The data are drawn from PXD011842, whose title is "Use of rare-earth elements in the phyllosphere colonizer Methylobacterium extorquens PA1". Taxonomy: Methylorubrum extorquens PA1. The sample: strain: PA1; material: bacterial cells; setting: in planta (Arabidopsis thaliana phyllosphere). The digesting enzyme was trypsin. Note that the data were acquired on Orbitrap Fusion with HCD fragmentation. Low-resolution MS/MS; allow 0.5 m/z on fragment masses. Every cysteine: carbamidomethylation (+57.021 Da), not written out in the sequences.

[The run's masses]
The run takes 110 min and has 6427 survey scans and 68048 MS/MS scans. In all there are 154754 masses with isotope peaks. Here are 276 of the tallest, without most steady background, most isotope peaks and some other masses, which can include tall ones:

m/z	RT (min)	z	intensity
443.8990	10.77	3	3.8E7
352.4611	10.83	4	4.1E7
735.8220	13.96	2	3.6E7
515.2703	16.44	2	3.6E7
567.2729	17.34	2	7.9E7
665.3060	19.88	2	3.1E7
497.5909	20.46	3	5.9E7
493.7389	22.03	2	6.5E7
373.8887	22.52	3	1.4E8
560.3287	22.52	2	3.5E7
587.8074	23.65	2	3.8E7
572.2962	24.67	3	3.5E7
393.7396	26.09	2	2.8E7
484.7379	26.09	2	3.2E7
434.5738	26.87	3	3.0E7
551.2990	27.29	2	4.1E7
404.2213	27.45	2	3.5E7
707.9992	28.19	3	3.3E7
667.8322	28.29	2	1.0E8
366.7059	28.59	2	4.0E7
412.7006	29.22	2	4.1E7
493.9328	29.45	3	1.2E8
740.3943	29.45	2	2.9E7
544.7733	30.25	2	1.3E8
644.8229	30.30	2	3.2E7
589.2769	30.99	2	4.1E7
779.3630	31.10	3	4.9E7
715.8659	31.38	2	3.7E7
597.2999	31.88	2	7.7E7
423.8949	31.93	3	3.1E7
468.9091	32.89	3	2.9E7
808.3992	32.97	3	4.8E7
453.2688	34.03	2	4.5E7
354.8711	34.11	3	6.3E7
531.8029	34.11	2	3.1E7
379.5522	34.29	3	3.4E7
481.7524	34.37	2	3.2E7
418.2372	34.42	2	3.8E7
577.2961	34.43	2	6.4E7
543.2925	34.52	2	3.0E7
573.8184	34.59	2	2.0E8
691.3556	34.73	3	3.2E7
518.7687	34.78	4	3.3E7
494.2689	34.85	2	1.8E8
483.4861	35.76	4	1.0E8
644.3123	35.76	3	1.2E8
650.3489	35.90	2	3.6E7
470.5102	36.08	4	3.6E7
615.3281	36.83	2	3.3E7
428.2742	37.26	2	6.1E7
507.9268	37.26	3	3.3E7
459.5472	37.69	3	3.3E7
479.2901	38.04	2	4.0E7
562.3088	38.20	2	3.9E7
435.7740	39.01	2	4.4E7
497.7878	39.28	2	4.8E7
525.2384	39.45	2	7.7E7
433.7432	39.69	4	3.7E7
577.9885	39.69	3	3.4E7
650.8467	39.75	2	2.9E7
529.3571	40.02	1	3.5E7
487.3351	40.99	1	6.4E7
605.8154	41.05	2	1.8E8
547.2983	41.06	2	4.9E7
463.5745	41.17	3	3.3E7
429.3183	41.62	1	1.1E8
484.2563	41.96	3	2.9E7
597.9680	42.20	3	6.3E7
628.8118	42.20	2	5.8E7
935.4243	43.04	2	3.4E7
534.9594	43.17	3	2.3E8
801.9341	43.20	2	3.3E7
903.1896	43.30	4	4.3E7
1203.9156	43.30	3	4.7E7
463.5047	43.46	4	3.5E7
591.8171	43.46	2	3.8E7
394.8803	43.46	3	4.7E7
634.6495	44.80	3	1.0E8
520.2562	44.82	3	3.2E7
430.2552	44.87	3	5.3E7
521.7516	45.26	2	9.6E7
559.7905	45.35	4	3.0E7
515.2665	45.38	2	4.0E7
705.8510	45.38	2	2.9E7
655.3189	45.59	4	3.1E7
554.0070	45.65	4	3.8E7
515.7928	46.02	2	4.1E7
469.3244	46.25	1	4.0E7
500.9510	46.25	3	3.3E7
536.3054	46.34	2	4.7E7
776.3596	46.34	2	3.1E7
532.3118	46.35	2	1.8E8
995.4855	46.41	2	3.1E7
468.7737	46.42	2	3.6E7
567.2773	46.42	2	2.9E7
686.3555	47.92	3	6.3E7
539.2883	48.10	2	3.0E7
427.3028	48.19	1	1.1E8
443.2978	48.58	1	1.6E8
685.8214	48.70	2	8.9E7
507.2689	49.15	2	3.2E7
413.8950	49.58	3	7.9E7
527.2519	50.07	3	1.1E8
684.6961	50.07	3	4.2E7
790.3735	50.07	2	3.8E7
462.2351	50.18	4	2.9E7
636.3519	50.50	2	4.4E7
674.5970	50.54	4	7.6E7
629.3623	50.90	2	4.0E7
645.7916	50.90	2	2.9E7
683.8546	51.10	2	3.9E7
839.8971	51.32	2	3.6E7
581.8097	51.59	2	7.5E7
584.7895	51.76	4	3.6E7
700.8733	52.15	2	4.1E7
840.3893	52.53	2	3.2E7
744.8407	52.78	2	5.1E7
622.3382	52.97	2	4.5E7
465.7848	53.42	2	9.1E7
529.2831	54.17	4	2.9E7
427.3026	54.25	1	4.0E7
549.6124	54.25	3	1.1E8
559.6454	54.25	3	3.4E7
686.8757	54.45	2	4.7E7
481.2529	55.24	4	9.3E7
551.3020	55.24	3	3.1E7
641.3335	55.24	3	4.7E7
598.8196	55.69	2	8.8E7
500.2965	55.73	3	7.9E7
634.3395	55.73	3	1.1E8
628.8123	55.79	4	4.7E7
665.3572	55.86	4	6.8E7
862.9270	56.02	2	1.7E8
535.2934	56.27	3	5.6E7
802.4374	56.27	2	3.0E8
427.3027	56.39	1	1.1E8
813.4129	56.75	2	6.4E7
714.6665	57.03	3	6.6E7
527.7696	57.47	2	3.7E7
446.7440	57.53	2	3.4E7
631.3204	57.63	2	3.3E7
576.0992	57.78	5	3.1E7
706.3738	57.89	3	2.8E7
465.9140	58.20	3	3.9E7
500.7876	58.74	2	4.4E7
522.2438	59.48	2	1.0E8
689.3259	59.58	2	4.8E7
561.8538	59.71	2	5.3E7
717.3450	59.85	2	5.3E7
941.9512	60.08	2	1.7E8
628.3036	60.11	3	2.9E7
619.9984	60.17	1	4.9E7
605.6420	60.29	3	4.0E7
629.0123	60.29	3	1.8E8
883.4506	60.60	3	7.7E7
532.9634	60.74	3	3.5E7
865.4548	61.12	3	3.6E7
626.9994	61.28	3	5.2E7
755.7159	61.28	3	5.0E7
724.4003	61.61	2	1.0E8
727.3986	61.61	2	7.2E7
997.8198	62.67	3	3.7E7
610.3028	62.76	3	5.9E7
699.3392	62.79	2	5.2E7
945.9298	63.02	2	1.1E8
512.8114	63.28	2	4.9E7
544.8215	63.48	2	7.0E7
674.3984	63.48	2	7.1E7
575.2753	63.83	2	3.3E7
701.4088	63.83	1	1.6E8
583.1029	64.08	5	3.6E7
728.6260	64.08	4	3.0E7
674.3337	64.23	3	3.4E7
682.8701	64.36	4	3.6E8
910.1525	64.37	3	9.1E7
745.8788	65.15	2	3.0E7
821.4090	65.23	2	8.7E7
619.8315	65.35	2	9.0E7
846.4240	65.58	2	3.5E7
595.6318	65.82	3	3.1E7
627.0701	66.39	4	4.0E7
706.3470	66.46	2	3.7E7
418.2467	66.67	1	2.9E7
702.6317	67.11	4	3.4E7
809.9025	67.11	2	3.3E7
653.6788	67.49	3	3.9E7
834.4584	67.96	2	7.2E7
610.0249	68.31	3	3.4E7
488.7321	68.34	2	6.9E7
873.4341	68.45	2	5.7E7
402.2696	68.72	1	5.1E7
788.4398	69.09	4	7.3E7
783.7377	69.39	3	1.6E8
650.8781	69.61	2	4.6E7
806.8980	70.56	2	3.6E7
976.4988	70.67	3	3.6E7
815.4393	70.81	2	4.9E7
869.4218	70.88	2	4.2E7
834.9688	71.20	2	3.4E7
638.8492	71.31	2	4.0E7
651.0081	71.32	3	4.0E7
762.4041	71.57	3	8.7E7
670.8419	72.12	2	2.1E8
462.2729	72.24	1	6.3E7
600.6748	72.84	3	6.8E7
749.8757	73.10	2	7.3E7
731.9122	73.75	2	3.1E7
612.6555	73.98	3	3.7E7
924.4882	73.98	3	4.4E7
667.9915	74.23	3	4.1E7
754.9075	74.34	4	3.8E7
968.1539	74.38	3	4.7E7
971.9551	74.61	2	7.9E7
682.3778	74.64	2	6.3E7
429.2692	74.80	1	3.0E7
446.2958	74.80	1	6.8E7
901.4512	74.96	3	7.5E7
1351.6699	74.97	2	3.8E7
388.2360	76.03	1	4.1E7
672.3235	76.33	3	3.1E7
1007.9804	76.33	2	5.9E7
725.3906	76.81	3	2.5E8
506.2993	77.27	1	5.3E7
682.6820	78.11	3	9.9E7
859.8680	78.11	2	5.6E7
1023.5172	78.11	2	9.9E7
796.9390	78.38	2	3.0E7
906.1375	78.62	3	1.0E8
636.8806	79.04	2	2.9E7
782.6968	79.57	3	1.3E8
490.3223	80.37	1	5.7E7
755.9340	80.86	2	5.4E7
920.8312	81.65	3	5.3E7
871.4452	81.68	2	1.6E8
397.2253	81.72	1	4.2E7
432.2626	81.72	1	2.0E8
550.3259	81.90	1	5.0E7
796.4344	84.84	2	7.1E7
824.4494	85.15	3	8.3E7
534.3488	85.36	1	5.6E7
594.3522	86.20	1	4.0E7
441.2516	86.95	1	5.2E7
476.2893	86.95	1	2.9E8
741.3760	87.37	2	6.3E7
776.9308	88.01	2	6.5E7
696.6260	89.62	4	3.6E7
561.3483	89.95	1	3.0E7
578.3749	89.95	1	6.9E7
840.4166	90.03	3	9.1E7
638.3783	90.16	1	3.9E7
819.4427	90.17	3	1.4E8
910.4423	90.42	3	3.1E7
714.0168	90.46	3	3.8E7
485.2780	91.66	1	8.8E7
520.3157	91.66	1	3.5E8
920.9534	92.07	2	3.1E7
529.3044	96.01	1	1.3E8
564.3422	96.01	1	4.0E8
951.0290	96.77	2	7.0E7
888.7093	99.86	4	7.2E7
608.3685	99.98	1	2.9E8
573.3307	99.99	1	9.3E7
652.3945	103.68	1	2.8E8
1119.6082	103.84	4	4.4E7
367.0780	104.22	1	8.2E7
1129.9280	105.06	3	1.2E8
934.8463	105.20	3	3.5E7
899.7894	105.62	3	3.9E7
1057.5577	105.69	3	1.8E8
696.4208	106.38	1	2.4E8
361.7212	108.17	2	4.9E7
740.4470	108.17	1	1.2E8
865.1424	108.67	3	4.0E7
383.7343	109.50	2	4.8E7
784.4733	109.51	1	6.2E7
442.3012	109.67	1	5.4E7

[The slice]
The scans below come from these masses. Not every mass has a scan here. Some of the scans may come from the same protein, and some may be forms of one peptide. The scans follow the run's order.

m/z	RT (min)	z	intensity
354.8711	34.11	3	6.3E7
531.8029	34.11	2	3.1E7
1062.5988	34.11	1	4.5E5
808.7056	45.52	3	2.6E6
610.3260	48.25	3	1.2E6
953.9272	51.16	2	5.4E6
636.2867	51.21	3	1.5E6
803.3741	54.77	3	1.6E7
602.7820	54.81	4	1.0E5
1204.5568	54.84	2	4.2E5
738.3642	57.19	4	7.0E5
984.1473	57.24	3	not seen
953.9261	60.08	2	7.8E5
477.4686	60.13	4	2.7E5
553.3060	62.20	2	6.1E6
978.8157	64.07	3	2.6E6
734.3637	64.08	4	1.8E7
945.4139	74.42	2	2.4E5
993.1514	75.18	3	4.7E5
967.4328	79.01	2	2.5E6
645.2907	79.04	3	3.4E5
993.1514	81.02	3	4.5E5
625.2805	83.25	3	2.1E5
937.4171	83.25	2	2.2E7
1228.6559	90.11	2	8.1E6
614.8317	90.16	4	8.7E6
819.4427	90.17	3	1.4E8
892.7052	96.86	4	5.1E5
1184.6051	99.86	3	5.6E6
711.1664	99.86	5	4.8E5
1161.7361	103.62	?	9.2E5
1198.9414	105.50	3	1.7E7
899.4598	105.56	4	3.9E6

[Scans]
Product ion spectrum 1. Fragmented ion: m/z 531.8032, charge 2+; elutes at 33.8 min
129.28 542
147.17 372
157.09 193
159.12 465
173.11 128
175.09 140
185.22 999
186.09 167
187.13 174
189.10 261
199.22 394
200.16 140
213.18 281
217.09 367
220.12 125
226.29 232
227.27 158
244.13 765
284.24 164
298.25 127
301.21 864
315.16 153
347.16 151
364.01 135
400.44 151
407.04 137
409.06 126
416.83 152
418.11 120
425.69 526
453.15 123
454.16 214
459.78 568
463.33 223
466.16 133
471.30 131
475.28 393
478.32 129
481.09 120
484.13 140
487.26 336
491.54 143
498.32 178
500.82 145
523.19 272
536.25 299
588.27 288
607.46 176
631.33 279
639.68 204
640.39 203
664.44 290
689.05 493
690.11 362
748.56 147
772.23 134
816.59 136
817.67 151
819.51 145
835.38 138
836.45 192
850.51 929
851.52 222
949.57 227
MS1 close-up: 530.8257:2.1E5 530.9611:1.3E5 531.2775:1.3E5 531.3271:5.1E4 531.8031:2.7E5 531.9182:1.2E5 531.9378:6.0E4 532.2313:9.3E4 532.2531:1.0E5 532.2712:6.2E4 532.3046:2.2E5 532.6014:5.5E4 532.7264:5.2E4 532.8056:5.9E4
Fragment assignments: {"y1 +K": 147.17, "y2 +P": 244.13, "y4 +YE": 536.25, "y5 +K": 664.44, "y6 +W": 850.51, "y6²⁺": 425.69, "y7 +V": 949.57, "y7²⁺": 475.28, "b2 +IV": 213.18, "b6": 819.51, "a2": 185.22, "immonium W": 159.12, "y6 13C": 851.52}
Candidates:
1. IVWKYEPK | firm, 99%
Source protein: Putative PQQ-linked dehydrogenase (TK0001_4166, A0A2N9ATZ4, Methylorubrum extorquens)

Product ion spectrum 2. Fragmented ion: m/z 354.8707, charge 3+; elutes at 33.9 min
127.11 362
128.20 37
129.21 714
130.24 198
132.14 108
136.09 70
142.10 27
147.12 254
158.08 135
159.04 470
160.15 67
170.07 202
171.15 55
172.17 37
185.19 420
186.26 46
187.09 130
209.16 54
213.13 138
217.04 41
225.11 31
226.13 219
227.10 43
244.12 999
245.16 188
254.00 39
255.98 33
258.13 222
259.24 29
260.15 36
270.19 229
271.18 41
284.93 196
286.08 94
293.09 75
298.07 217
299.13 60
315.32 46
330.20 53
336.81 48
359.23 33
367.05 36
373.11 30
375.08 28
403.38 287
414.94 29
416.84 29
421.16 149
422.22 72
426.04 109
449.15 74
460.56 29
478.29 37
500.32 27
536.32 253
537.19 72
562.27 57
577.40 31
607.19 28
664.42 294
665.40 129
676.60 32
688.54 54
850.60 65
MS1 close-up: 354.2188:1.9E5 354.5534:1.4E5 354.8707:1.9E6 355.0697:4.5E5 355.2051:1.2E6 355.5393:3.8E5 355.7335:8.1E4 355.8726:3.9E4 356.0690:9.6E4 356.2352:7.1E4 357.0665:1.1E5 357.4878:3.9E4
The same neutral mass as scan 1, at another charge and at about the same time. Shared peaks include that scan's b2, y1, y2, y4, y5 and y6²⁺.
Fragment assignments: {"y1 +K": 147.12, "y2 +P": 244.12, "y3²⁺ +E": 187.09, "y4 +Y": 536.32, "y5 +K": 664.42, "y6²⁺ +W": 426.04, "b2 +IV": 213.13, "y1-H2O": 129.21, "y2-H2O": 226.13, "a2": 185.19, "immonium Y": 136.09, "immonium W": 159.04, "y4 13C": 537.19, "y5 13C": 665.40}
Candidates:
1. IVWKYEPK | firm, 99%
Source protein: Putative PQQ-linked dehydrogenase (TK0001_4166, A0A2N9ATZ4, Methylorubrum extorquens)

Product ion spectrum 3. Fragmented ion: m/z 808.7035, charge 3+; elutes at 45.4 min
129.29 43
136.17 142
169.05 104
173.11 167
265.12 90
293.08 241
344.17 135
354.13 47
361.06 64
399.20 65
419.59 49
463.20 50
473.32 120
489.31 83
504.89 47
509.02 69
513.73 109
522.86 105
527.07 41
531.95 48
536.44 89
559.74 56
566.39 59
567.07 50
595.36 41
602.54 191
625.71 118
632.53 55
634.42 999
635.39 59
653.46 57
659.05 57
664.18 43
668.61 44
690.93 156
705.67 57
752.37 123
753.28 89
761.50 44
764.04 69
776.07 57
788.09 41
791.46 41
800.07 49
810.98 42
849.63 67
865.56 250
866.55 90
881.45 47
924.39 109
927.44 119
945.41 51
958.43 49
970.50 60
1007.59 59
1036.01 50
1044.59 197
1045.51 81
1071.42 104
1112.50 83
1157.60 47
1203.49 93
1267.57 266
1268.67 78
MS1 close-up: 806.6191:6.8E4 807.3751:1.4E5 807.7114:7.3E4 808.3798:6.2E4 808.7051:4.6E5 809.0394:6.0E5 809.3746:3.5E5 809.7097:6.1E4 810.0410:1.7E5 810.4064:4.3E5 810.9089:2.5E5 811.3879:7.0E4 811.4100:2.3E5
Fragment assignments: {"y4": 489.31, "y7 +CCD": 924.39, "y8 +M(ox)": 1071.42, "y8²⁺": 536.44, "y10 +PV": 1267.57, "y10²⁺": 634.42, "y11²⁺ +I": 690.93, "b2 +YE": 293.08, "b6": 761.50, "b8 +PS": 945.41, "b8²⁺": 473.32, "b9 +V": 1044.59, "b9²⁺": 522.86, "b10 +I": 1157.60, "b8-H2O": 927.44, "a2": 265.12, "b9 13C": 1045.51, "y10 13C": 1268.67}
Candidates:
1. YEPKQDPSVIPVM(ox)CCDTVNR | good, 90%
Source protein: Putative PQQ-linked dehydrogenase (TK0001_4166, A0A2N9ATZ4, Methylorubrum extorquens)

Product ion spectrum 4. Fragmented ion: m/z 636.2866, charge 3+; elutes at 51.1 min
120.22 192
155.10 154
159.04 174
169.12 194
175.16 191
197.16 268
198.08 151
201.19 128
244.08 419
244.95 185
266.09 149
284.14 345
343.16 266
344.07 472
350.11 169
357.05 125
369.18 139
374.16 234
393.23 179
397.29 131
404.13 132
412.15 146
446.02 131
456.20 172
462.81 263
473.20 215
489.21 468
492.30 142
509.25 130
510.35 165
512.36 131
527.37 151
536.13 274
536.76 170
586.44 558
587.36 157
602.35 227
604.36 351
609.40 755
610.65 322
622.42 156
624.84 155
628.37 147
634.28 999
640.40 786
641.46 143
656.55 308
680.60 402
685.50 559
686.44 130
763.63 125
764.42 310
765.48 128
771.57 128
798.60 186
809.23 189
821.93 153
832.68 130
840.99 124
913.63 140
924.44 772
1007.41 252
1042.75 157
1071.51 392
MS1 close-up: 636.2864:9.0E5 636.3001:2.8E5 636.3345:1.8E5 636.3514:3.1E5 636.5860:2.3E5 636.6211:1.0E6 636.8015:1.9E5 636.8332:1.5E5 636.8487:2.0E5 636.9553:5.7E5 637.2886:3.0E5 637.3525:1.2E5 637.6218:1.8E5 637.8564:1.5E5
Compared with scan 3, this peptide measures about 517.25 Da lighter. The peaks in common include scan 3's y4, y7, y8, y8²⁺ and y10²⁺. Moved by the same mass: that scan's b6 to 244.08 (b2 here), b10 to 640.40 (b6 here).
Fragment assignments: {"y1 +R": 175.16, "y4 +TVN": 489.21, "y5 +D": 604.36, "y6 +C": 764.42, "y7 +C": 924.44, "y7²⁺": 462.81, "y8 +M(ox)": 1071.51, "y8²⁺": 536.13, "y10²⁺ +PV": 634.28, "y14²⁺": 832.68, "b2 +QD": 244.08, "b6": 640.40, "b9²⁺ +PVM(ox)": 492.30, "b5-H2O": 509.25, "b6-H2O": 622.42, "b5 or y8-H2O²⁺": 527.37, "b6 13C": 641.46, "y6 13C": 765.48}
Candidates:
1. QDPSVIPVM(ox)CCDTVNR | firm, 99%
Source protein: Putative PQQ-linked dehydrogenase (TK0001_4166, A0A2N9ATZ4, Methylorubrum extorquens)

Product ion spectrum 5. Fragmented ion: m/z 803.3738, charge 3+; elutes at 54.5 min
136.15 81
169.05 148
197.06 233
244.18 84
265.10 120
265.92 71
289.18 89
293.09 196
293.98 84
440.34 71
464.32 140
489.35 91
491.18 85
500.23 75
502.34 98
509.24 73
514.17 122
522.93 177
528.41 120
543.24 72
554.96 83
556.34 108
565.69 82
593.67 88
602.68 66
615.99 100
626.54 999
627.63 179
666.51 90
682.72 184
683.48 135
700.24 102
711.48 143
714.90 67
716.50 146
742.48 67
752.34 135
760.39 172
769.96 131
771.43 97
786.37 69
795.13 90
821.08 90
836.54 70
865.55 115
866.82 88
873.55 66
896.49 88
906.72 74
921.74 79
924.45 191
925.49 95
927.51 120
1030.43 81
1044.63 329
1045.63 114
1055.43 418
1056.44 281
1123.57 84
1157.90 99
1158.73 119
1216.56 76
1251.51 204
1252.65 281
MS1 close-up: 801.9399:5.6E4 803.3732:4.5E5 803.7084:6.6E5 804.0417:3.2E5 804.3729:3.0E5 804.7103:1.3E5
Compared with scan 3, the neutral mass is about 15.99 Da lighter. Shared peaks include scan 3's b2, b9, b9²⁺, y4 and y7. Moved by the same mass, divided by the ion's charge: scan 3's y8 to 1055.43, y8²⁺ to 528.41, y10 to 1251.51, y10²⁺ to 626.54, y11²⁺ to 682.72.
Fragment assignments: {"y2 +NR": 289.18, "y4 +TV": 489.35, "y7 +CCD": 924.45, "y8 +M": 1055.43, "y8²⁺": 528.41, "y10 +PV": 1251.51, "y10²⁺": 626.54, "y11²⁺ +I": 682.72, "b2 +YE": 293.09, "b9": 1044.63, "b9²⁺": 522.93, "b4-H2O": 500.23, "b8-H2O": 927.51, "a2": 265.10, "y7 13C": 925.49, "b9 13C": 1045.63, "y8 13C": 1056.44}
Candidates:
1. YEPKQDPSVIPVMCCDTVNR | good, 90%
Source protein: Putative PQQ-linked dehydrogenase (TK0001_4166, A0A2N9ATZ4, Methylorubrum extorquens)

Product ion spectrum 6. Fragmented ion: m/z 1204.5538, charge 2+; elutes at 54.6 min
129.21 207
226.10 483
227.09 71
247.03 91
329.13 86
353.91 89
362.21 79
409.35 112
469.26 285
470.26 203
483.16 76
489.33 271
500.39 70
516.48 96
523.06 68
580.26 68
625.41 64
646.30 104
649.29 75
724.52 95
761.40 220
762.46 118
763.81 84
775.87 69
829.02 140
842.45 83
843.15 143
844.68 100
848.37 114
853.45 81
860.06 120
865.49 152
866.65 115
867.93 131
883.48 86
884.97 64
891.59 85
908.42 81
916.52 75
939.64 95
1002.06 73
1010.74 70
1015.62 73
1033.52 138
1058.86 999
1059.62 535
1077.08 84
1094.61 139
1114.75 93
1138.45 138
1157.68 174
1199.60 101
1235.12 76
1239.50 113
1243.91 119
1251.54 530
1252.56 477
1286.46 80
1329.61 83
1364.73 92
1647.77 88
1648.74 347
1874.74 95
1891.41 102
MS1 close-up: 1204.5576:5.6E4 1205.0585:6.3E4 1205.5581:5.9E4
Compared with scan 3, the neutral mass is about 16.00 Da lighter. Recurring here: scan 3's b6, b10 and y4. Moved by the same mass: that scan's y10 to 1251.54.
Fragment assignments: {"y4": 489.33, "y10": 1251.54, "y11 +I": 1364.73, "y13²⁺ +SV": 775.87, "y14 +P": 1647.77, "y18²⁺": 1058.86, "b5": 646.30, "b6 +D": 761.40, "b10": 1157.68, "b4-H2O": 500.39, "a3": 362.21, "b6 13C": 762.46, "y10 13C": 1252.56}
Candidates:
1. YEPKQDPSVIPVMCCDTVNR | good, 90%
Source protein: Putative PQQ-linked dehydrogenase (TK0001_4166, A0A2N9ATZ4, Methylorubrum extorquens)

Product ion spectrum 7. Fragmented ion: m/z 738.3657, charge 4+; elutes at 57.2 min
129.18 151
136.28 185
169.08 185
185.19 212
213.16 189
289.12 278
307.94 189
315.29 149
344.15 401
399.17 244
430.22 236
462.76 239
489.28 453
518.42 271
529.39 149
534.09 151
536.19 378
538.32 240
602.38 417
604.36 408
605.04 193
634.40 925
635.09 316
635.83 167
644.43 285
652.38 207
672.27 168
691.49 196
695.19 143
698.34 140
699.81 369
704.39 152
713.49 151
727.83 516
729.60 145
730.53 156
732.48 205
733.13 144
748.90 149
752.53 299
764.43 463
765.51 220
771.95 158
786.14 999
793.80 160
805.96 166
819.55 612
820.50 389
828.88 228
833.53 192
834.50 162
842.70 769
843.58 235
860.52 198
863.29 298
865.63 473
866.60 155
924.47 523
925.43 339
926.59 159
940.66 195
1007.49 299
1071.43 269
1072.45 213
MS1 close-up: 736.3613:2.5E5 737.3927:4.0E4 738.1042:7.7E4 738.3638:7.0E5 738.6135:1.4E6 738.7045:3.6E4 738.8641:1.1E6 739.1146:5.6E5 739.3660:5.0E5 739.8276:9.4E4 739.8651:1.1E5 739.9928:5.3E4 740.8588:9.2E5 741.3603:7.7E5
Against scan 3, the neutral mass is about 526.35 Da heavier. Recurring here: that scan's y4, y7, y8, y8²⁺ and y10²⁺. Shifted by that mass, divided by the ion's charge: scan 3's b2 to 819.55 (b6 here), b9²⁺ to 786.14 (b13²⁺ here).
Fragment assignments: {"y2 +NR": 289.12, "y4 +TV": 489.28, "y5 +D": 604.36, "y6 +C": 764.43, "y7 +C": 924.47, "y7²⁺": 462.76, "y8 +M(ox)": 1071.43, "y8²⁺": 536.19, "y10²⁺ +PV": 634.40, "b2 +IV": 213.16, "b3 +W": 399.17, "b6 +KYE": 819.55, "b10²⁺": 644.43, "b13²⁺ +PSV": 786.14, "b14²⁺ +I": 842.70, "b16²⁺ +PV": 940.66, "b14-H2O²⁺": 833.53, "a2": 185.19, "immonium Y": 136.28, "y6 13C": 765.51, "b6 13C": 820.50, "y7 13C": 925.43, "y8 13C": 1072.45}
Candidates:
1. IVWKYEPKQDPSVIPVM(ox)CCDTVNR | firm, 99%
Source protein: Putative PQQ-linked dehydrogenase (TK0001_4166, A0A2N9ATZ4, Methylorubrum extorquens)

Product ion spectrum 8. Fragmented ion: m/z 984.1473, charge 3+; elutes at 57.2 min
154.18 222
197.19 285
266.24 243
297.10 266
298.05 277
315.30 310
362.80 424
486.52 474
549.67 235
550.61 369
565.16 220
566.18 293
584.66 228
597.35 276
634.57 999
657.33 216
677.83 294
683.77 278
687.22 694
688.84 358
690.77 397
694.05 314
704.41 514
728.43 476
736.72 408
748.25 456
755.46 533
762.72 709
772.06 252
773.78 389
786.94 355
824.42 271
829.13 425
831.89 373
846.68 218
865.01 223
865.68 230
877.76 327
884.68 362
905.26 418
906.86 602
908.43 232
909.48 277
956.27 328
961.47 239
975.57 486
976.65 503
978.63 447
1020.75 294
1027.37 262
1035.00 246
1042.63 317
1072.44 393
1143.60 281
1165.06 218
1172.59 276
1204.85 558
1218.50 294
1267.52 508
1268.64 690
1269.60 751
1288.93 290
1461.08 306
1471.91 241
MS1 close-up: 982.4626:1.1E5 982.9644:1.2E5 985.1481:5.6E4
Compared with scan 3, this peptide measures about 526.33 Da heavier. The peaks in common include that scan's y10. Shifted by that mass, divided by the ion's charge: scan 3's b8 to 1471.91 (b12 here), b8²⁺ to 736.72 (b12²⁺ here).
Fragment assignments: {"y10": 1267.52, "b9": 1172.59, "b12 +DPS": 1471.91, "b12²⁺": 736.72, "b19-H2O²⁺": 1165.06}
Candidates:
1. IVWKYEPKQDPSVIPVM(ox)CCDTVNR | tentative, 60%
Source protein: Putative PQQ-linked dehydrogenase (TK0001_4166, A0A2N9ATZ4, Methylorubrum extorquens), if the peptide is right

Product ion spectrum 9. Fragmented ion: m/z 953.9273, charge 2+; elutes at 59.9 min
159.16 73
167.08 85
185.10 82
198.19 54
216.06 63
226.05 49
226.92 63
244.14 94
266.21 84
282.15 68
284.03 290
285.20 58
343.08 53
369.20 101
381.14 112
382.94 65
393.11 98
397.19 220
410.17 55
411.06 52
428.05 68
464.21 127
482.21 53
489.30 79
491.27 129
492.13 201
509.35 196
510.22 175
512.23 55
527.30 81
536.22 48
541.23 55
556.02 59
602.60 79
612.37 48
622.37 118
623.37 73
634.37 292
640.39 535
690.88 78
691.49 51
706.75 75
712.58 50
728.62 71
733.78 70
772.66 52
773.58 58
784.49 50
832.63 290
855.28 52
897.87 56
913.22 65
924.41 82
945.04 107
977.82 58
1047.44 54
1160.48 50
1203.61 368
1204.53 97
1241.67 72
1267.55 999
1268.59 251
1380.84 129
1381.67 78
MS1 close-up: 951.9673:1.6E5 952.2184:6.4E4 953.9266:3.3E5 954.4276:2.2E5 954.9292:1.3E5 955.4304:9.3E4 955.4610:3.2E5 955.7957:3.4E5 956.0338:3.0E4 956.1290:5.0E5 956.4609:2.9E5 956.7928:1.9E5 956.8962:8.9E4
The same neutral mass as scan 4, at another charge, but 9 min later. Recurring here: scan 4's b2, b6, y4, y7, y8²⁺, y10²⁺ and y14²⁺.
Fragment assignments: {"y4": 489.30, "y7 +CCD": 924.41, "y8²⁺ +M(ox)": 536.22, "y10 +PV": 1267.55, "y10²⁺": 634.37, "y11 +I": 1380.84, "y11²⁺": 690.88, "y14²⁺ +PSV": 832.63, "b2 +QD": 244.14, "b5 +PSV": 527.30, "b6 +I": 640.39, "b2-H2O": 226.05, "b4-H2O": 410.17, "b5-H2O": 509.35, "b6-H2O": 622.37, "a2": 216.06, "a6": 612.37, "p-H2O²⁺": 945.04, "y10 13C": 1268.59, "y11 13C": 1381.67}
Candidates:
1. QDPSVIPVM(ox)CCDTVNR | good, 90%
Source protein: Putative PQQ-linked dehydrogenase (TK0001_4166, A0A2N9ATZ4, Methylorubrum extorquens)

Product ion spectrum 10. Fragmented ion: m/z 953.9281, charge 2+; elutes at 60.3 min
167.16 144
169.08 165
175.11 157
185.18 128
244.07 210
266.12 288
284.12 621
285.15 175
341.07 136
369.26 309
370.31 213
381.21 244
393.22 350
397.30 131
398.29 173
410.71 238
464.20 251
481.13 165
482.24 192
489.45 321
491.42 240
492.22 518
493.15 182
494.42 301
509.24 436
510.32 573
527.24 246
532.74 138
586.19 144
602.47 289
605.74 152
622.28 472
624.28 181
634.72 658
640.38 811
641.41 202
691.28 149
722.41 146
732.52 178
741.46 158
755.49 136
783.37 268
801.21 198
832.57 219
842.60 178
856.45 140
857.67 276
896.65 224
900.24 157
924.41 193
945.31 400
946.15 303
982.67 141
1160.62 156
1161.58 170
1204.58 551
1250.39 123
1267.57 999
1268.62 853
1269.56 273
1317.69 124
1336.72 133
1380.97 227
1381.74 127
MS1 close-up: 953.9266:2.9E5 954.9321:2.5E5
Same precursor as scan 9 and at about the same time. Recurring here: scan 9's b2, b5, b6, y4, y7, y10, y10²⁺ and y14²⁺.
Fragment assignments: {"y1 +R": 175.11, "y4 +TVN": 489.45, "y7 +CCD": 924.41, "y10 +PVM(ox)": 1267.57, "y10²⁺": 634.72, "y14²⁺": 832.57, "b2 +QD": 244.07, "b3 +P": 341.07, "b5 +SV": 527.24, "b6 +I": 640.38, "b5-H2O": 509.24, "b5-NH3": 510.32, "b6-H2O": 622.28, "p-H2O²⁺": 945.31, "b6 13C": 641.41, "y10 13C": 1268.62}
Candidates:
1. QDPSVIPVM(ox)CCDTVNR | firm, 99%
Source protein: Putative PQQ-linked dehydrogenase (TK0001_4166, A0A2N9ATZ4, Methylorubrum extorquens)

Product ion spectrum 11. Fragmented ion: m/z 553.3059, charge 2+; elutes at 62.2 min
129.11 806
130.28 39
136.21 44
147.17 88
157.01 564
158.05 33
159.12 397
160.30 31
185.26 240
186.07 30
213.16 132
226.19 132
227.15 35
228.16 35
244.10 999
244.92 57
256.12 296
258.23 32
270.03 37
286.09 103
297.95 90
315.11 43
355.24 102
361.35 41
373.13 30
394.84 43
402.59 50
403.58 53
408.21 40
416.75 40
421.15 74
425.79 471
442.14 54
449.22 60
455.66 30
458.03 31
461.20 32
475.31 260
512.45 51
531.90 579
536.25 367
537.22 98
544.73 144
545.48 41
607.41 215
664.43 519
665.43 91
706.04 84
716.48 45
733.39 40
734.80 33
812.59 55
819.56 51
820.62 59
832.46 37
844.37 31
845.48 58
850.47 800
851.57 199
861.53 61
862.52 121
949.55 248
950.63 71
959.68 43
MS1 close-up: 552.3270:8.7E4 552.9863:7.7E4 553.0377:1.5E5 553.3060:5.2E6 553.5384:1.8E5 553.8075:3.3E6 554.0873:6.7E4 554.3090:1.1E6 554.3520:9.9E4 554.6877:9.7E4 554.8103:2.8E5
Relative to scan 1, the neutral mass is about 43.01 Da heavier. Shared peaks include that scan's y1, y2, y4, y5, y6, y6²⁺, y7 and y7²⁺. Shifted by that mass: that scan's b2 to 256.12, b6 to 862.52.
Fragment assignments: {"y1 +K": 147.17, "y2 +P": 244.10, "y3 +E": 373.13, "y4 +Y": 536.25, "y5 +K": 664.43, "y6 +W": 850.47, "y6²⁺": 425.79, "y7 +V": 949.55, "y7²⁺": 475.31, "b1 +(carb)-I": 157.01, "b2 +V": 256.12, "b3 +W": 442.14, "b5 +KY": 733.39, "b6 +E": 862.52, "y2-H2O": 226.19, "y3-H2O": 355.24, "y6-H2O": 832.46, "b5-NH3": 716.48, "b6-H2O": 844.37, "b6-NH3": 845.48, "a1": 129.11, "a2": 228.16, "immonium Y": 136.21, "immonium W": 159.12, "y4 13C": 537.22, "y5 13C": 665.43, "y6 13C": 851.57, "y7 13C": 950.63}
Candidates:
1. (carb)-IVWKYEPK | good, 85%
Source protein: Putative PQQ-linked dehydrogenase (TK0001_4166, A0A2N9ATZ4, Methylorubrum extorquens)

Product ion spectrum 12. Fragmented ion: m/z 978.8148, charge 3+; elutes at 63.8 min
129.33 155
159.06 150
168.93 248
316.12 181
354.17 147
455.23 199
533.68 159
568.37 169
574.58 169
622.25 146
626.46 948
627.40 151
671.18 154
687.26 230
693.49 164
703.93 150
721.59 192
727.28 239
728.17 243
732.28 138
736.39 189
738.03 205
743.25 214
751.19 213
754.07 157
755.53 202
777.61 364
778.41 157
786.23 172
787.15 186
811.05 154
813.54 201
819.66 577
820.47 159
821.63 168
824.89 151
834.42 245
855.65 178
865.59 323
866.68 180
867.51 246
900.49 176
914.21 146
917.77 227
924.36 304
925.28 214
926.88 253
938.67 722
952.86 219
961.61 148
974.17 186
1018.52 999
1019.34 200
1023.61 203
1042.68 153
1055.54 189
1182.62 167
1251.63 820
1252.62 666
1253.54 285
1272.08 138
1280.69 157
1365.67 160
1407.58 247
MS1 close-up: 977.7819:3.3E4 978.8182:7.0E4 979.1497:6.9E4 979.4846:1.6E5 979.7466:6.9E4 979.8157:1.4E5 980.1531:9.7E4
Compared with scan 7, the neutral mass is about 16.01 Da lighter. The peaks in common include scan 7's b6, b13²⁺ and y7. Shifted by that mass, divided by the ion's charge: that scan's y8 to 1055.54, y10²⁺ to 626.46.
Fragment assignments: {"y7": 924.36, "y8 +M": 1055.54, "y10 +PV": 1251.63, "y10²⁺": 626.46, "y12²⁺ +VI": 732.28, "b6": 819.66, "b12²⁺": 736.39, "b13²⁺ +V": 786.23, "immonium W": 159.06, "b6 13C": 820.47, "y7 13C": 925.28, "y10 13C": 1252.62}
Candidates:
1. IVWKYEPKQDPSVIPVMCCDTVNR | good, 90%
Source protein: Putative PQQ-linked dehydrogenase (TK0001_4166, A0A2N9ATZ4, Methylorubrum extorquens)

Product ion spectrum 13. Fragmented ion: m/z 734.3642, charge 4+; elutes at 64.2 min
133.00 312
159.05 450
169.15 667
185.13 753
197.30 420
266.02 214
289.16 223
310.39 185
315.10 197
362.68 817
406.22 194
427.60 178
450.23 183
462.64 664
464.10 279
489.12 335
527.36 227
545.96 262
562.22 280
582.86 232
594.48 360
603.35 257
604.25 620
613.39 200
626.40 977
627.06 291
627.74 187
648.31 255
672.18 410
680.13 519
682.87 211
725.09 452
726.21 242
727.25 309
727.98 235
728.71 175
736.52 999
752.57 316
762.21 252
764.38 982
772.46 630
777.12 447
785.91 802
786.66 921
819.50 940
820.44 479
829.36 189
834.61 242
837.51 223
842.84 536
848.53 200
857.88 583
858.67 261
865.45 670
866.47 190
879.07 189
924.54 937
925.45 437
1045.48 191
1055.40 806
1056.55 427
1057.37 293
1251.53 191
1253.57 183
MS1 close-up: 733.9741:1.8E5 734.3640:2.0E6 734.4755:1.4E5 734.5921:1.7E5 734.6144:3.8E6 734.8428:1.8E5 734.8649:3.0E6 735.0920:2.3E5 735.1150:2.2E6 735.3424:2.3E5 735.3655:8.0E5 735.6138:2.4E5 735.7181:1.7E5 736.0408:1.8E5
Same neutral mass as scan 12, in a different charge state and at about the same time. The peaks in common include scan 12's b6, b12²⁺, b13²⁺, y7, y8, y10 and y10²⁺.
Fragment assignments: {"y2 +NR": 289.16, "y5 +DTV": 604.25, "y6 +C": 764.38, "y7 +C": 924.54, "y8 +M": 1055.40, "y10 +PV": 1251.53, "y10²⁺": 626.40, "y11²⁺ +I": 682.87, "b4": 527.36, "b6 +YE": 819.50, "b12²⁺": 736.52, "b13²⁺ +V": 785.91, "b14²⁺ +I": 842.84, "b14³⁺": 562.22, "b15³⁺ +P": 594.48, "b16³⁺ +V": 627.74, "a2": 185.13, "immonium W": 159.05, "b6 13C": 820.44, "y7 13C": 925.45, "y8 13C": 1056.55}
Candidates:
1. IVWKYEPKQDPSVIPVMCCDTVNR | firm, 99%
Source protein: Putative PQQ-linked dehydrogenase (TK0001_4166, A0A2N9ATZ4, Methylorubrum extorquens)

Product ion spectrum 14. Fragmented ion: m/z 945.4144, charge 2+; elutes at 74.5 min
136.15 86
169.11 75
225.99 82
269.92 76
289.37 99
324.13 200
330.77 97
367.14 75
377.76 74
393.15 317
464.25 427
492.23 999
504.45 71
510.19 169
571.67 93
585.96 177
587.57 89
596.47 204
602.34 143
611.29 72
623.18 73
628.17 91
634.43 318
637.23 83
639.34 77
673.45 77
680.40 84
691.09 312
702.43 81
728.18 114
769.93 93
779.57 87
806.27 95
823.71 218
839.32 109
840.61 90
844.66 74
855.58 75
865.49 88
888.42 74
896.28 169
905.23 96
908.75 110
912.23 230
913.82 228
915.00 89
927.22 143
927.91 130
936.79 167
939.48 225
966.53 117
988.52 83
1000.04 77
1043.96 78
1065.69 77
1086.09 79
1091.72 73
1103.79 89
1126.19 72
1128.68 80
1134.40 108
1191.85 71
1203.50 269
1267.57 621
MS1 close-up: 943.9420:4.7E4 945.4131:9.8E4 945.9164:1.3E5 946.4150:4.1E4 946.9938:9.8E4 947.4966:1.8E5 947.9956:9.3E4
Relative to scan 9, this peptide measures about 17.03 Da lighter. The peaks in common include scan 9's y10, y10²⁺ and y11²⁺. Shifted by that mass: scan 9's b5 to 510.19, b6 to 623.18.
Fragment assignments: {"y2 +NR": 289.37, "y9²⁺": 585.96, "y10 +P": 1267.57, "y10²⁺": 634.43, "y11²⁺ +I": 691.09, "b3 +(pyro)-QDP": 324.13, "b5 +SV": 510.19, "b6 +I": 623.18, "b9 +PVM(ox)": 966.53, "b4-H2O": 393.15, "b5-H2O": 492.23, "b7-H2O": 702.43}
Candidates:
1. (pyro)-QDPSVIPVM(ox)CCDTVNR | good, 90%
Source protein: Putative PQQ-linked dehydrogenase (TK0001_4166, A0A2N9ATZ4, Methylorubrum extorquens)

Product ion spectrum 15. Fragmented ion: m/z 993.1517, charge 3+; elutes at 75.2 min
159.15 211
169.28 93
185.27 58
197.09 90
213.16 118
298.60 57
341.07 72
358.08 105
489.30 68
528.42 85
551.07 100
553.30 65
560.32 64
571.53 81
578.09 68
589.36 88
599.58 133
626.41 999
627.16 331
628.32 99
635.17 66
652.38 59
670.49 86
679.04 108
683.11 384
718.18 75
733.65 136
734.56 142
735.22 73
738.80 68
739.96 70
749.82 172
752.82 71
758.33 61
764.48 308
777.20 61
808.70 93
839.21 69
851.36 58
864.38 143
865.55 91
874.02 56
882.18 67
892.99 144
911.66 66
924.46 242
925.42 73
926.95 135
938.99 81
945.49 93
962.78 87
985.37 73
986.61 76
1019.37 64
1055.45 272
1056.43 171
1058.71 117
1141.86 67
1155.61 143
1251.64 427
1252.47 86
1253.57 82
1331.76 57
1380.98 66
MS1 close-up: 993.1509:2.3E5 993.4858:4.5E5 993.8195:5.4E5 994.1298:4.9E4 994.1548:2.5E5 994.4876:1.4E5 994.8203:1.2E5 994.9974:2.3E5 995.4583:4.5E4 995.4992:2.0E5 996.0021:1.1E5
Fragment assignments: {"y4": 489.30, "y6 +CD": 764.48, "y7 +C": 924.46, "y8 +M": 1055.45, "y8²⁺": 528.42, "y10 +PV": 1251.64, "y10²⁺": 626.41, "y11²⁺ +I": 683.11, "y15²⁺": 882.18, "y18²⁺ +PKQ": 1058.71, "b2 +IV": 213.16, "b4-NH3": 553.30, "a2": 185.27, "b14²⁺ or b21³⁺": 864.38, "immonium W": 159.15, "y7 13C": 925.42, "y8 13C": 1056.43, "y10 13C": 1252.47}
Candidates:
1. IVWK(carb)YEPKQDPSVIPVMCCDTVNR | tentative, 45%
2. (carb)-IVWKYEPKQDPSVIPVMCCDTVNR | speculative, 20%
The doubt is over which residue is modified.
Source protein: Putative PQQ-linked dehydrogenase (TK0001_4166, A0A2N9ATZ4, Methylorubrum extorquens), if the peptide is right

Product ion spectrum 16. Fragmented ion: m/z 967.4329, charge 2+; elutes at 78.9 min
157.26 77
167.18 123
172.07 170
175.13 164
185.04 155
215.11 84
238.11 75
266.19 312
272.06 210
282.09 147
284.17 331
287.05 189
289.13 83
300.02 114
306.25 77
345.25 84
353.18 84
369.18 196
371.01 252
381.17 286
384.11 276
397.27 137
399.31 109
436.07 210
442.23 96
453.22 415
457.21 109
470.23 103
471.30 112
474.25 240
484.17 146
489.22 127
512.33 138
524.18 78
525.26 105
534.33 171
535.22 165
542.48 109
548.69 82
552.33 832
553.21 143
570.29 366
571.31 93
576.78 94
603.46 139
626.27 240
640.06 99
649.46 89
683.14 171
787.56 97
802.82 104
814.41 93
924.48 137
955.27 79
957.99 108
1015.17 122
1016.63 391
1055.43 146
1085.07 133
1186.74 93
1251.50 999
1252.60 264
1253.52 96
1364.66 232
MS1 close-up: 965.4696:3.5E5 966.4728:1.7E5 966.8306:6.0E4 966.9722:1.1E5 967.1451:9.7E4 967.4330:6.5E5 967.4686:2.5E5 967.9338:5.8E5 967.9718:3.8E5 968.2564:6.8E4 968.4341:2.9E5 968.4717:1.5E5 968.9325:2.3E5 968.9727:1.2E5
Against scan 10, this peptide measures about 27.01 Da heavier. Shared peaks include that scan's y1, y4 and y7.
Fragment assignments: {"y1 +R": 175.13, "y2 +N": 289.13, "y4 +TV": 489.22, "y7 +CCD": 924.48, "y8 +M": 1055.43, "y10 +PV": 1251.50, "y10²⁺": 626.27, "y11 +I": 1364.66, "b1 +(carb)-Q": 172.07, "b2 +D": 287.05, "b3 +P": 384.11, "b5 +SV": 570.29, "y1-H2O": 157.26, "b4-H2O": 453.22, "b5-H2O": 552.33, "y4-H2O or b4": 471.30, "b5 13C": 571.31, "y10 13C": 1252.60}
Candidates:
1. (carb)-QDPSVIPVMCCDTVNR | good, 90%
Source protein: Putative PQQ-linked dehydrogenase (TK0001_4166, A0A2N9ATZ4, Methylorubrum extorquens)

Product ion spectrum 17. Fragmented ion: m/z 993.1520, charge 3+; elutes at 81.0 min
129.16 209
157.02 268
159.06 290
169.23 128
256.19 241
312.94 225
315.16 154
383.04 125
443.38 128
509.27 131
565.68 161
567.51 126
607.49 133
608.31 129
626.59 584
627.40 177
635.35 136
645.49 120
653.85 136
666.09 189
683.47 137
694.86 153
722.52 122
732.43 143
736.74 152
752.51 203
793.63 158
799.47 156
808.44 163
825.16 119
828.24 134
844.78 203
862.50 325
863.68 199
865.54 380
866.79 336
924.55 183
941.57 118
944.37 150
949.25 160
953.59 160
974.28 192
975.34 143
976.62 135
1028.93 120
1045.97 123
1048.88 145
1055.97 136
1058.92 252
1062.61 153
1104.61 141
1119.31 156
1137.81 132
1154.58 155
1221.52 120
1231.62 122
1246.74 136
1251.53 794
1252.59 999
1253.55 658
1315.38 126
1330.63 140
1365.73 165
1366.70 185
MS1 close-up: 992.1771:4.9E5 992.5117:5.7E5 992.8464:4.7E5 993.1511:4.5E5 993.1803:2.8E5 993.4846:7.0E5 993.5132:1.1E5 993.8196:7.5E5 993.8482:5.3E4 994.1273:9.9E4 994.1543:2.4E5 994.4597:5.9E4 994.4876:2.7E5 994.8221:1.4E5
Fragment assignments: {"y9": 1154.58, "y10 +P": 1251.53, "y10²⁺": 626.59, "y12²⁺ +VI": 732.43, "b2 +(carb)-IV": 256.19, "b6": 862.50, "b10": 1330.63, "b10²⁺": 666.09, "a1": 129.16, "b7-H2O or y23³⁺": 941.57, "immonium W": 159.06, "b6 13C": 863.68}
Candidates:
1. (carb)-IVWKYEPKQDPSVIPVMCCDTVNR | tentative, 40%
Source protein: Putative PQQ-linked dehydrogenase (TK0001_4166, A0A2N9ATZ4, Methylorubrum extorquens), if the peptide is right

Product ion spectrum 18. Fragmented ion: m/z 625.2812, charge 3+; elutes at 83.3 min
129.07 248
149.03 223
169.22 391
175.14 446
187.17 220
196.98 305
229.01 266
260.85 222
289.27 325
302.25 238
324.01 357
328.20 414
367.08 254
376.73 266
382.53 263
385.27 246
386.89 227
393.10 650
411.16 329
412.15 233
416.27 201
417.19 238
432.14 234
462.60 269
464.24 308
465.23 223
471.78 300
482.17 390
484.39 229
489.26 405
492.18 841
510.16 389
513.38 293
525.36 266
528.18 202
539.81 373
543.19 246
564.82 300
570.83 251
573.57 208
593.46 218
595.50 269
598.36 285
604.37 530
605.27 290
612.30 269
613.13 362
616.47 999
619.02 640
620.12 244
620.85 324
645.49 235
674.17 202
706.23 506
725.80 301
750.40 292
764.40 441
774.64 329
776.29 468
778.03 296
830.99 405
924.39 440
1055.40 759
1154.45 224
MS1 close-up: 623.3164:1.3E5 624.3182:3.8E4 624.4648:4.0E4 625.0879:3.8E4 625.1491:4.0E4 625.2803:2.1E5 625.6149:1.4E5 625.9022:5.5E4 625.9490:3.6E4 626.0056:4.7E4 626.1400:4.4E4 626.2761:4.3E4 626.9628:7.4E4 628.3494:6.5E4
Compared with scan 14, the neutral mass is about 15.99 Da lighter. The peaks in common include that scan's b3, b5 and y2.
Fragment assignments: {"y1 +R": 175.14, "y2 +N": 289.27, "y4 +TV": 489.26, "y5 +D": 604.37, "y6 +C": 764.40, "y7 +C": 924.39, "y8 +M": 1055.40, "y8²⁺": 528.18, "y9 +V": 1154.45, "y13²⁺": 776.29, "b3 +(pyro)-QDP": 324.01, "b4 +S": 411.16, "b5 +V": 510.16, "b5-H2O": 492.18}
Candidates:
1. (pyro)-QDPSVIPVMCCDTVNR | firm, 99%
Source protein: Putative PQQ-linked dehydrogenase (TK0001_4166, A0A2N9ATZ4, Methylorubrum extorquens)

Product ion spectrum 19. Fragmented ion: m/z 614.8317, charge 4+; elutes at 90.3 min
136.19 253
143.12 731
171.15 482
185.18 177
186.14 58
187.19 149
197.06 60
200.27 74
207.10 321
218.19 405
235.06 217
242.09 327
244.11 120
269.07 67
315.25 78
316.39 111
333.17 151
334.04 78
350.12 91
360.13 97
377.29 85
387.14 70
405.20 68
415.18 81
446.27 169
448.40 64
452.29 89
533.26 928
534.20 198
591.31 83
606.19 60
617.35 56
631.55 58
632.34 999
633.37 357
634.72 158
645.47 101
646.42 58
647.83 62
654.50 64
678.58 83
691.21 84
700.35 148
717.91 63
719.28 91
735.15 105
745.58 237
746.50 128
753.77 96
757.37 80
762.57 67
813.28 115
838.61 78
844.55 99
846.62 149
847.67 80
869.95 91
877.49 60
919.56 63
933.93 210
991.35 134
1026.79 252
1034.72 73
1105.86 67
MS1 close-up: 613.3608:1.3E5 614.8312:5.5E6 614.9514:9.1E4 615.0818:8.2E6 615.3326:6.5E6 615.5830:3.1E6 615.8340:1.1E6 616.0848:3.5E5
Fragment assignments: {"y2 +AK": 218.19, "y3 +D": 333.17, "y4 +L": 446.27, "y5 +S": 533.26, "y6 +V": 632.34, "y7 +L": 745.58, "y8 +T": 846.62, "y12²⁺": 631.55, "y13²⁺ +H": 700.35, "y15²⁺ +LL": 813.28, "y16²⁺ +I": 869.95, "y18²⁺ +GA": 933.93, "y19²⁺ +D": 991.35, "y20²⁺ +A": 1026.79, "b2 +GL": 171.15, "b3 +A": 242.09, "b4 +Y": 405.20, "b6 +AD": 591.31, "b8 +GA": 719.28, "y3-H2O": 315.25, "b4-H2O": 387.14, "a2": 143.12, "immonium Y": 136.19, "y5 13C": 534.20, "y6 13C": 633.37, "y7 13C": 746.50, "y8 13C": 847.67}
Candidates:
1. GLAYADGAILLHQADTTLVSLDAK | firm, 99%
Source protein: Putative PQQ-linked dehydrogenase (TK0001_4166, A0A2N9ATZ4, Methylorubrum extorquens)

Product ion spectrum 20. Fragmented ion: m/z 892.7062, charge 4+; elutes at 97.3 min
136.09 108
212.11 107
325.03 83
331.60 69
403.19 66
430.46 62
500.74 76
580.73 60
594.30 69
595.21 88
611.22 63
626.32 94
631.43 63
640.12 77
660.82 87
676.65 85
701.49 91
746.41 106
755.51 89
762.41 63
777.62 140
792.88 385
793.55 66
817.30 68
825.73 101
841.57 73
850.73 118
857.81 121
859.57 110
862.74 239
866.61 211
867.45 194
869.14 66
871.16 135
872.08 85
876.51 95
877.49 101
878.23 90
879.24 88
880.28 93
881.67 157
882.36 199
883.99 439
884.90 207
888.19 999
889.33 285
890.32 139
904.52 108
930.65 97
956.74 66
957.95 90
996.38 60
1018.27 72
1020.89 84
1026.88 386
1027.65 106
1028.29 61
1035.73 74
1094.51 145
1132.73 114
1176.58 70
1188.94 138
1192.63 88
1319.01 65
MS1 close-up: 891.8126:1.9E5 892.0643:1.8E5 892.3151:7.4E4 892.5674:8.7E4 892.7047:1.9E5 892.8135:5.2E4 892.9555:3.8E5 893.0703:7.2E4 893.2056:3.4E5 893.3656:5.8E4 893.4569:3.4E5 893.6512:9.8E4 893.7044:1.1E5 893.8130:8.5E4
Fragment assignments: {"y4": 403.19, "y6 +LD": 631.43, "y7 +D": 746.41, "y8 +L": 859.57, "y8²⁺": 430.46, "y9 +A": 930.65, "y11 +VY": 1192.63, "b8": 777.62, "b9 +V": 876.51, "b17²⁺": 904.52, "b19²⁺ +PF": 1026.88, "b21³⁺ +PN": 755.51, "b22²⁺ +I": 1188.94, "b22³⁺": 792.88, "p-H2O⁴⁺": 888.19, "immonium Y": 136.09}
Candidates:
1. GHEGSPLVVGNIM(ox)YVHTPFPNIVYALDLDQGAK | good, 90%
Source protein: Putative PQQ-linked dehydrogenase (TK0001_4166, A0A2N9ATZ4, Methylorubrum extorquens)

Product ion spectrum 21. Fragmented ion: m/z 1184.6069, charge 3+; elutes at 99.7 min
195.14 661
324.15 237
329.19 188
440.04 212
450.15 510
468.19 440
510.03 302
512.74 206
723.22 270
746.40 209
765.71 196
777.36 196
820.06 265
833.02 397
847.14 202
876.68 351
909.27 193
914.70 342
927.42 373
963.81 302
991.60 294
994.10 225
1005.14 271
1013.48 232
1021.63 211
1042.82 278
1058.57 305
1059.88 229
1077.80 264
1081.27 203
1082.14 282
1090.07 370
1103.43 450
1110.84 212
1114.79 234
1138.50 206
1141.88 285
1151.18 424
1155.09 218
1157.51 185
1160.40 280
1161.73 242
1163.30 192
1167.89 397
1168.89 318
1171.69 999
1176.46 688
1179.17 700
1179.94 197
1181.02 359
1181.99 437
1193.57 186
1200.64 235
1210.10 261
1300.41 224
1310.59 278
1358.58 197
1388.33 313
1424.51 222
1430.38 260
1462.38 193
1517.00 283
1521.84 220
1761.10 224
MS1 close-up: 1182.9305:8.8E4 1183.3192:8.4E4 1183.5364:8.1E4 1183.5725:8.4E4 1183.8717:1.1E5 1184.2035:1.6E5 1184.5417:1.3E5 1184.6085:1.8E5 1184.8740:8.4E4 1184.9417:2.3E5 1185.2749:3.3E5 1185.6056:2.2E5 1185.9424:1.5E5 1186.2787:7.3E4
Compared with scan 20, the neutral mass is about 16.00 Da lighter. Recurring here: that scan's b9 and y7. Moved by the same mass, divided by the ion's charge: scan 20's b22²⁺ to 1181.02.
Fragment assignments: {"y7": 746.40, "y14": 1517.00, "y16 +PF": 1761.10, "y23²⁺": 1310.59, "y25²⁺ +VG": 1388.33, "b2 +GH": 195.14, "b3 +E": 324.15, "b5 +GS": 468.19, "b9": 876.68, "b22²⁺": 1181.02, "b22-H2O²⁺": 1171.69, "b8 or b15²⁺": 777.36}
Candidates:
1. GHEGSPLVVGNIMYVHTPFPNIVYALDLDQGAK | good, 90%
Source protein: Putative PQQ-linked dehydrogenase (TK0001_4166, A0A2N9ATZ4, Methylorubrum extorquens)

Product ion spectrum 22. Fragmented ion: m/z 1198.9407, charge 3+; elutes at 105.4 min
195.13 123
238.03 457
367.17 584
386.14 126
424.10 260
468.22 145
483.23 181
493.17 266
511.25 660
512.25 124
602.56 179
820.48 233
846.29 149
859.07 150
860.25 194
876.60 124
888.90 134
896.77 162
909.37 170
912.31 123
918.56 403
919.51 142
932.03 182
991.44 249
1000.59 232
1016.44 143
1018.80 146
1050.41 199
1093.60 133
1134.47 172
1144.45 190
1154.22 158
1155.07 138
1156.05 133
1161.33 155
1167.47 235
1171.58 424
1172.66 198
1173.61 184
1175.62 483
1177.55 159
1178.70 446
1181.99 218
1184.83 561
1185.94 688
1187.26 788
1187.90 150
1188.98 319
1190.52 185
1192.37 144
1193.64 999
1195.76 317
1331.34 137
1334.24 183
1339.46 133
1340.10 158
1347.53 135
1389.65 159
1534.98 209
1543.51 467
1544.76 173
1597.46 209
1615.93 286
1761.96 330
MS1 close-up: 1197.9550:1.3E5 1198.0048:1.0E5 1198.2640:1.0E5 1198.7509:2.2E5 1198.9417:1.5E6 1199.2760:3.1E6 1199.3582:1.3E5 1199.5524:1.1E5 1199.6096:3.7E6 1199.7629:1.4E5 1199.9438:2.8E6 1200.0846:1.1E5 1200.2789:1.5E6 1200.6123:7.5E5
Fragment assignments: {"y10": 1093.60, "b2 +(carb)-GH": 238.03, "b3 +E": 367.17, "b4 +G": 424.10, "b5 +S": 511.25, "b8 +PLV": 820.48, "b12²⁺": 602.56, "y4-NH3": 386.14, "b5-H2O": 493.17, "a5": 483.23, "y11-NH3 or a12": 1175.62, "b5 13C": 512.25}
Candidates:
1. (carb)-GHEGSPLVVGNIMYVHTPFPNIVYALDLDQGAK | tentative, 40%
Source protein: Putative PQQ-linked dehydrogenase (TK0001_4166, A0A2N9ATZ4, Methylorubrum extorquens), if the peptide is right

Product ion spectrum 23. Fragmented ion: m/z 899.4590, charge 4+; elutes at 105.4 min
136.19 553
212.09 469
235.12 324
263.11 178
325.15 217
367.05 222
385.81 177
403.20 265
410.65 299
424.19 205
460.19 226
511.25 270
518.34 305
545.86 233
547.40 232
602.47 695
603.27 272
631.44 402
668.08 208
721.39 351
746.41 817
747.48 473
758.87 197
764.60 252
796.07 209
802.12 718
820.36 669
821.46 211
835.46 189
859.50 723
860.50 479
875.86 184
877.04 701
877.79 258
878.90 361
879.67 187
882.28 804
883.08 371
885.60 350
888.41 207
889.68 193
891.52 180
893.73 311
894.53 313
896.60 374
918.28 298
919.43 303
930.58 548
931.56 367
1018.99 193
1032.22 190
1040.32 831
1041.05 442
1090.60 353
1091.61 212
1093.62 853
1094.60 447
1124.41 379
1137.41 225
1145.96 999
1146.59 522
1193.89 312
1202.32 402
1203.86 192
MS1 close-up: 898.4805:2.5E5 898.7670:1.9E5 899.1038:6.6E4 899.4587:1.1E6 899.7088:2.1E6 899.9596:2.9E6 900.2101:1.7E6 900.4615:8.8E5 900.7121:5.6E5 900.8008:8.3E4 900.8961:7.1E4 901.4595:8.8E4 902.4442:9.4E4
Compared with scan 21, this peptide measures about 43.01 Da heavier. Recurring here: scan 21's y7. Shifted by that mass, divided by the ion's charge: that scan's b3 to 367.05, b5 to 511.25, b9 to 919.43, b22²⁺ to 1202.32.
Fragment assignments: {"y4": 403.20, "y5 +D": 518.34, "y6 +L": 631.44, "y7 +D": 746.41, "y8 +L": 859.50, "y9 +A": 930.58, "y10 +Y": 1093.62, "y10²⁺": 547.40, "b3 +(carb)-GHE": 367.05, "b4 +G": 424.19, "b5 +S": 511.25, "b7 +PL": 721.39, "b8 +V": 820.36, "b8²⁺": 410.65, "b9 +V": 919.43, "b9²⁺": 460.19, "b11 +GN": 1090.60, "b11²⁺": 545.86, "b12²⁺ +I": 602.47, "b13²⁺ +M": 668.08, "b17²⁺": 918.28, "b19²⁺ +PF": 1040.32, "b21²⁺ +PN": 1145.96, "b22²⁺ +I": 1202.32, "b22³⁺": 802.12, "a9": 891.52, "immonium Y": 136.19, "y7 13C": 747.48, "b8 13C": 821.46, "y8 13C": 860.50, "b11 13C": 1091.61, "y10 13C": 1094.60}
Candidates:
1. (carb)-GHEGSPLVVGNIMYVHTPFPNIVYALDLDQGAK | tentative, 55%
Source protein: Putative PQQ-linked dehydrogenase (TK0001_4166, A0A2N9ATZ4, Methylorubrum extorquens), if the peptide is right

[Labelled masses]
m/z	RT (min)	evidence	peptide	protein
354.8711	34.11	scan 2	IVWKYEPK	Putative PQQ-linked dehydrogenase (A0A2N9ATZ4)
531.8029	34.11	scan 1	IVWKYEPK	Putative PQQ-linked dehydrogenase (A0A2N9ATZ4)
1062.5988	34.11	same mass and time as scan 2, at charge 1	IVWKYEPK	Putative PQQ-linked dehydrogenase (A0A2N9ATZ4)
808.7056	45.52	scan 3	YEPKQDPSVIPVM(ox)CCDTVNR	Putative PQQ-linked dehydrogenase (A0A2N9ATZ4)
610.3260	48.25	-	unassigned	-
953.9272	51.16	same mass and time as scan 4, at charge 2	QDPSVIPVM(ox)CCDTVNR	Putative PQQ-linked dehydrogenase (A0A2N9ATZ4)
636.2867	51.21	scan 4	QDPSVIPVM(ox)CCDTVNR	Putative PQQ-linked dehydrogenase (A0A2N9ATZ4)
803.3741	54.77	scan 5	YEPKQDPSVIPVMCCDTVNR	Putative PQQ-linked dehydrogenase (A0A2N9ATZ4)
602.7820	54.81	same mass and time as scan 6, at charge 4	YEPKQDPSVIPVMCCDTVNR	Putative PQQ-linked dehydrogenase (A0A2N9ATZ4)
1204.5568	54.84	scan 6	YEPKQDPSVIPVMCCDTVNR	Putative PQQ-linked dehydrogenase (A0A2N9ATZ4)
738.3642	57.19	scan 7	IVWKYEPKQDPSVIPVM(ox)CCDTVNR	Putative PQQ-linked dehydrogenase (A0A2N9ATZ4)
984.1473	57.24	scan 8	IVWKYEPKQDPSVIPVM(ox)CCDTVNR (uncertain)	Putative PQQ-linked dehydrogenase (A0A2N9ATZ4), if the peptide is right
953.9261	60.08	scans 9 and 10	QDPSVIPVM(ox)CCDTVNR	Putative PQQ-linked dehydrogenase (A0A2N9ATZ4)
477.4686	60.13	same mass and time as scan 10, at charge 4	QDPSVIPVM(ox)CCDTVNR	Putative PQQ-linked dehydrogenase (A0A2N9ATZ4)
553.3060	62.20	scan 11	(carb)-IVWKYEPK	Putative PQQ-linked dehydrogenase (A0A2N9ATZ4)
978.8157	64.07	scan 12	IVWKYEPKQDPSVIPVMCCDTVNR	Putative PQQ-linked dehydrogenase (A0A2N9ATZ4)
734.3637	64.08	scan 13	IVWKYEPKQDPSVIPVMCCDTVNR	Putative PQQ-linked dehydrogenase (A0A2N9ATZ4)
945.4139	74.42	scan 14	(pyro)-QDPSVIPVM(ox)CCDTVNR	Putative PQQ-linked dehydrogenase (A0A2N9ATZ4)
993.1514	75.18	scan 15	IVWK(carb)YEPKQDPSVIPVMCCDTVNR (only a guess)	Putative PQQ-linked dehydrogenase (A0A2N9ATZ4), if the peptide is right
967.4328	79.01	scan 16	(carb)-QDPSVIPVMCCDTVNR	Putative PQQ-linked dehydrogenase (A0A2N9ATZ4)
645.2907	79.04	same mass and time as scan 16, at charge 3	(carb)-QDPSVIPVMCCDTVNR	Putative PQQ-linked dehydrogenase (A0A2N9ATZ4)
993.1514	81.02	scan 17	(carb)-IVWKYEPKQDPSVIPVMCCDTVNR (only a guess)	Putative PQQ-linked dehydrogenase (A0A2N9ATZ4), if the peptide is right
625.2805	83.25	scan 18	(pyro)-QDPSVIPVMCCDTVNR	Putative PQQ-linked dehydrogenase (A0A2N9ATZ4)
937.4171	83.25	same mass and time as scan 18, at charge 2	(pyro)-QDPSVIPVMCCDTVNR	Putative PQQ-linked dehydrogenase (A0A2N9ATZ4)
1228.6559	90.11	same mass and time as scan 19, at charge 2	GLAYADGAILLHQADTTLVSLDAK	Putative PQQ-linked dehydrogenase (A0A2N9ATZ4)
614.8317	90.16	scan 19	GLAYADGAILLHQADTTLVSLDAK	Putative PQQ-linked dehydrogenase (A0A2N9ATZ4)
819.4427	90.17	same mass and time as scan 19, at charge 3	GLAYADGAILLHQADTTLVSLDAK	Putative PQQ-linked dehydrogenase (A0A2N9ATZ4)
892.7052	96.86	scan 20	GHEGSPLVVGNIM(ox)YVHTPFPNIVYALDLDQGAK	Putative PQQ-linked dehydrogenase (A0A2N9ATZ4)
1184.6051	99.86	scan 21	GHEGSPLVVGNIMYVHTPFPNIVYALDLDQGAK	Putative PQQ-linked dehydrogenase (A0A2N9ATZ4)
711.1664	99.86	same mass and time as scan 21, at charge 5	GHEGSPLVVGNIMYVHTPFPNIVYALDLDQGAK	Putative PQQ-linked dehydrogenase (A0A2N9ATZ4)
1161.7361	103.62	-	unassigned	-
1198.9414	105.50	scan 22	(carb)-GHEGSPLVVGNIMYVHTPFPNIVYALDLDQGAK (only a guess)	Putative PQQ-linked dehydrogenase (A0A2N9ATZ4), if the peptide is right
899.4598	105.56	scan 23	(carb)-GHEGSPLVVGNIMYVHTPFPNIVYALDLDQGAK (uncertain)	Putative PQQ-linked dehydrogenase (A0A2N9ATZ4), if the peptide is right

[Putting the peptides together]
- Scans 1, 2, 3, 4, 5, 6, 7, 9, 10, 11, 12, 13, 14, 16, 18, 19, 20 and 21: 6 peptides of Putative PQQ-linked dehydrogenase (TK0001_4166, A0A2N9ATZ4, Methylorubrum extorquens). These scans cover residues 79-159 of its 606 residues. Scans 8, 15, 17, 22 and 23 may belong here too.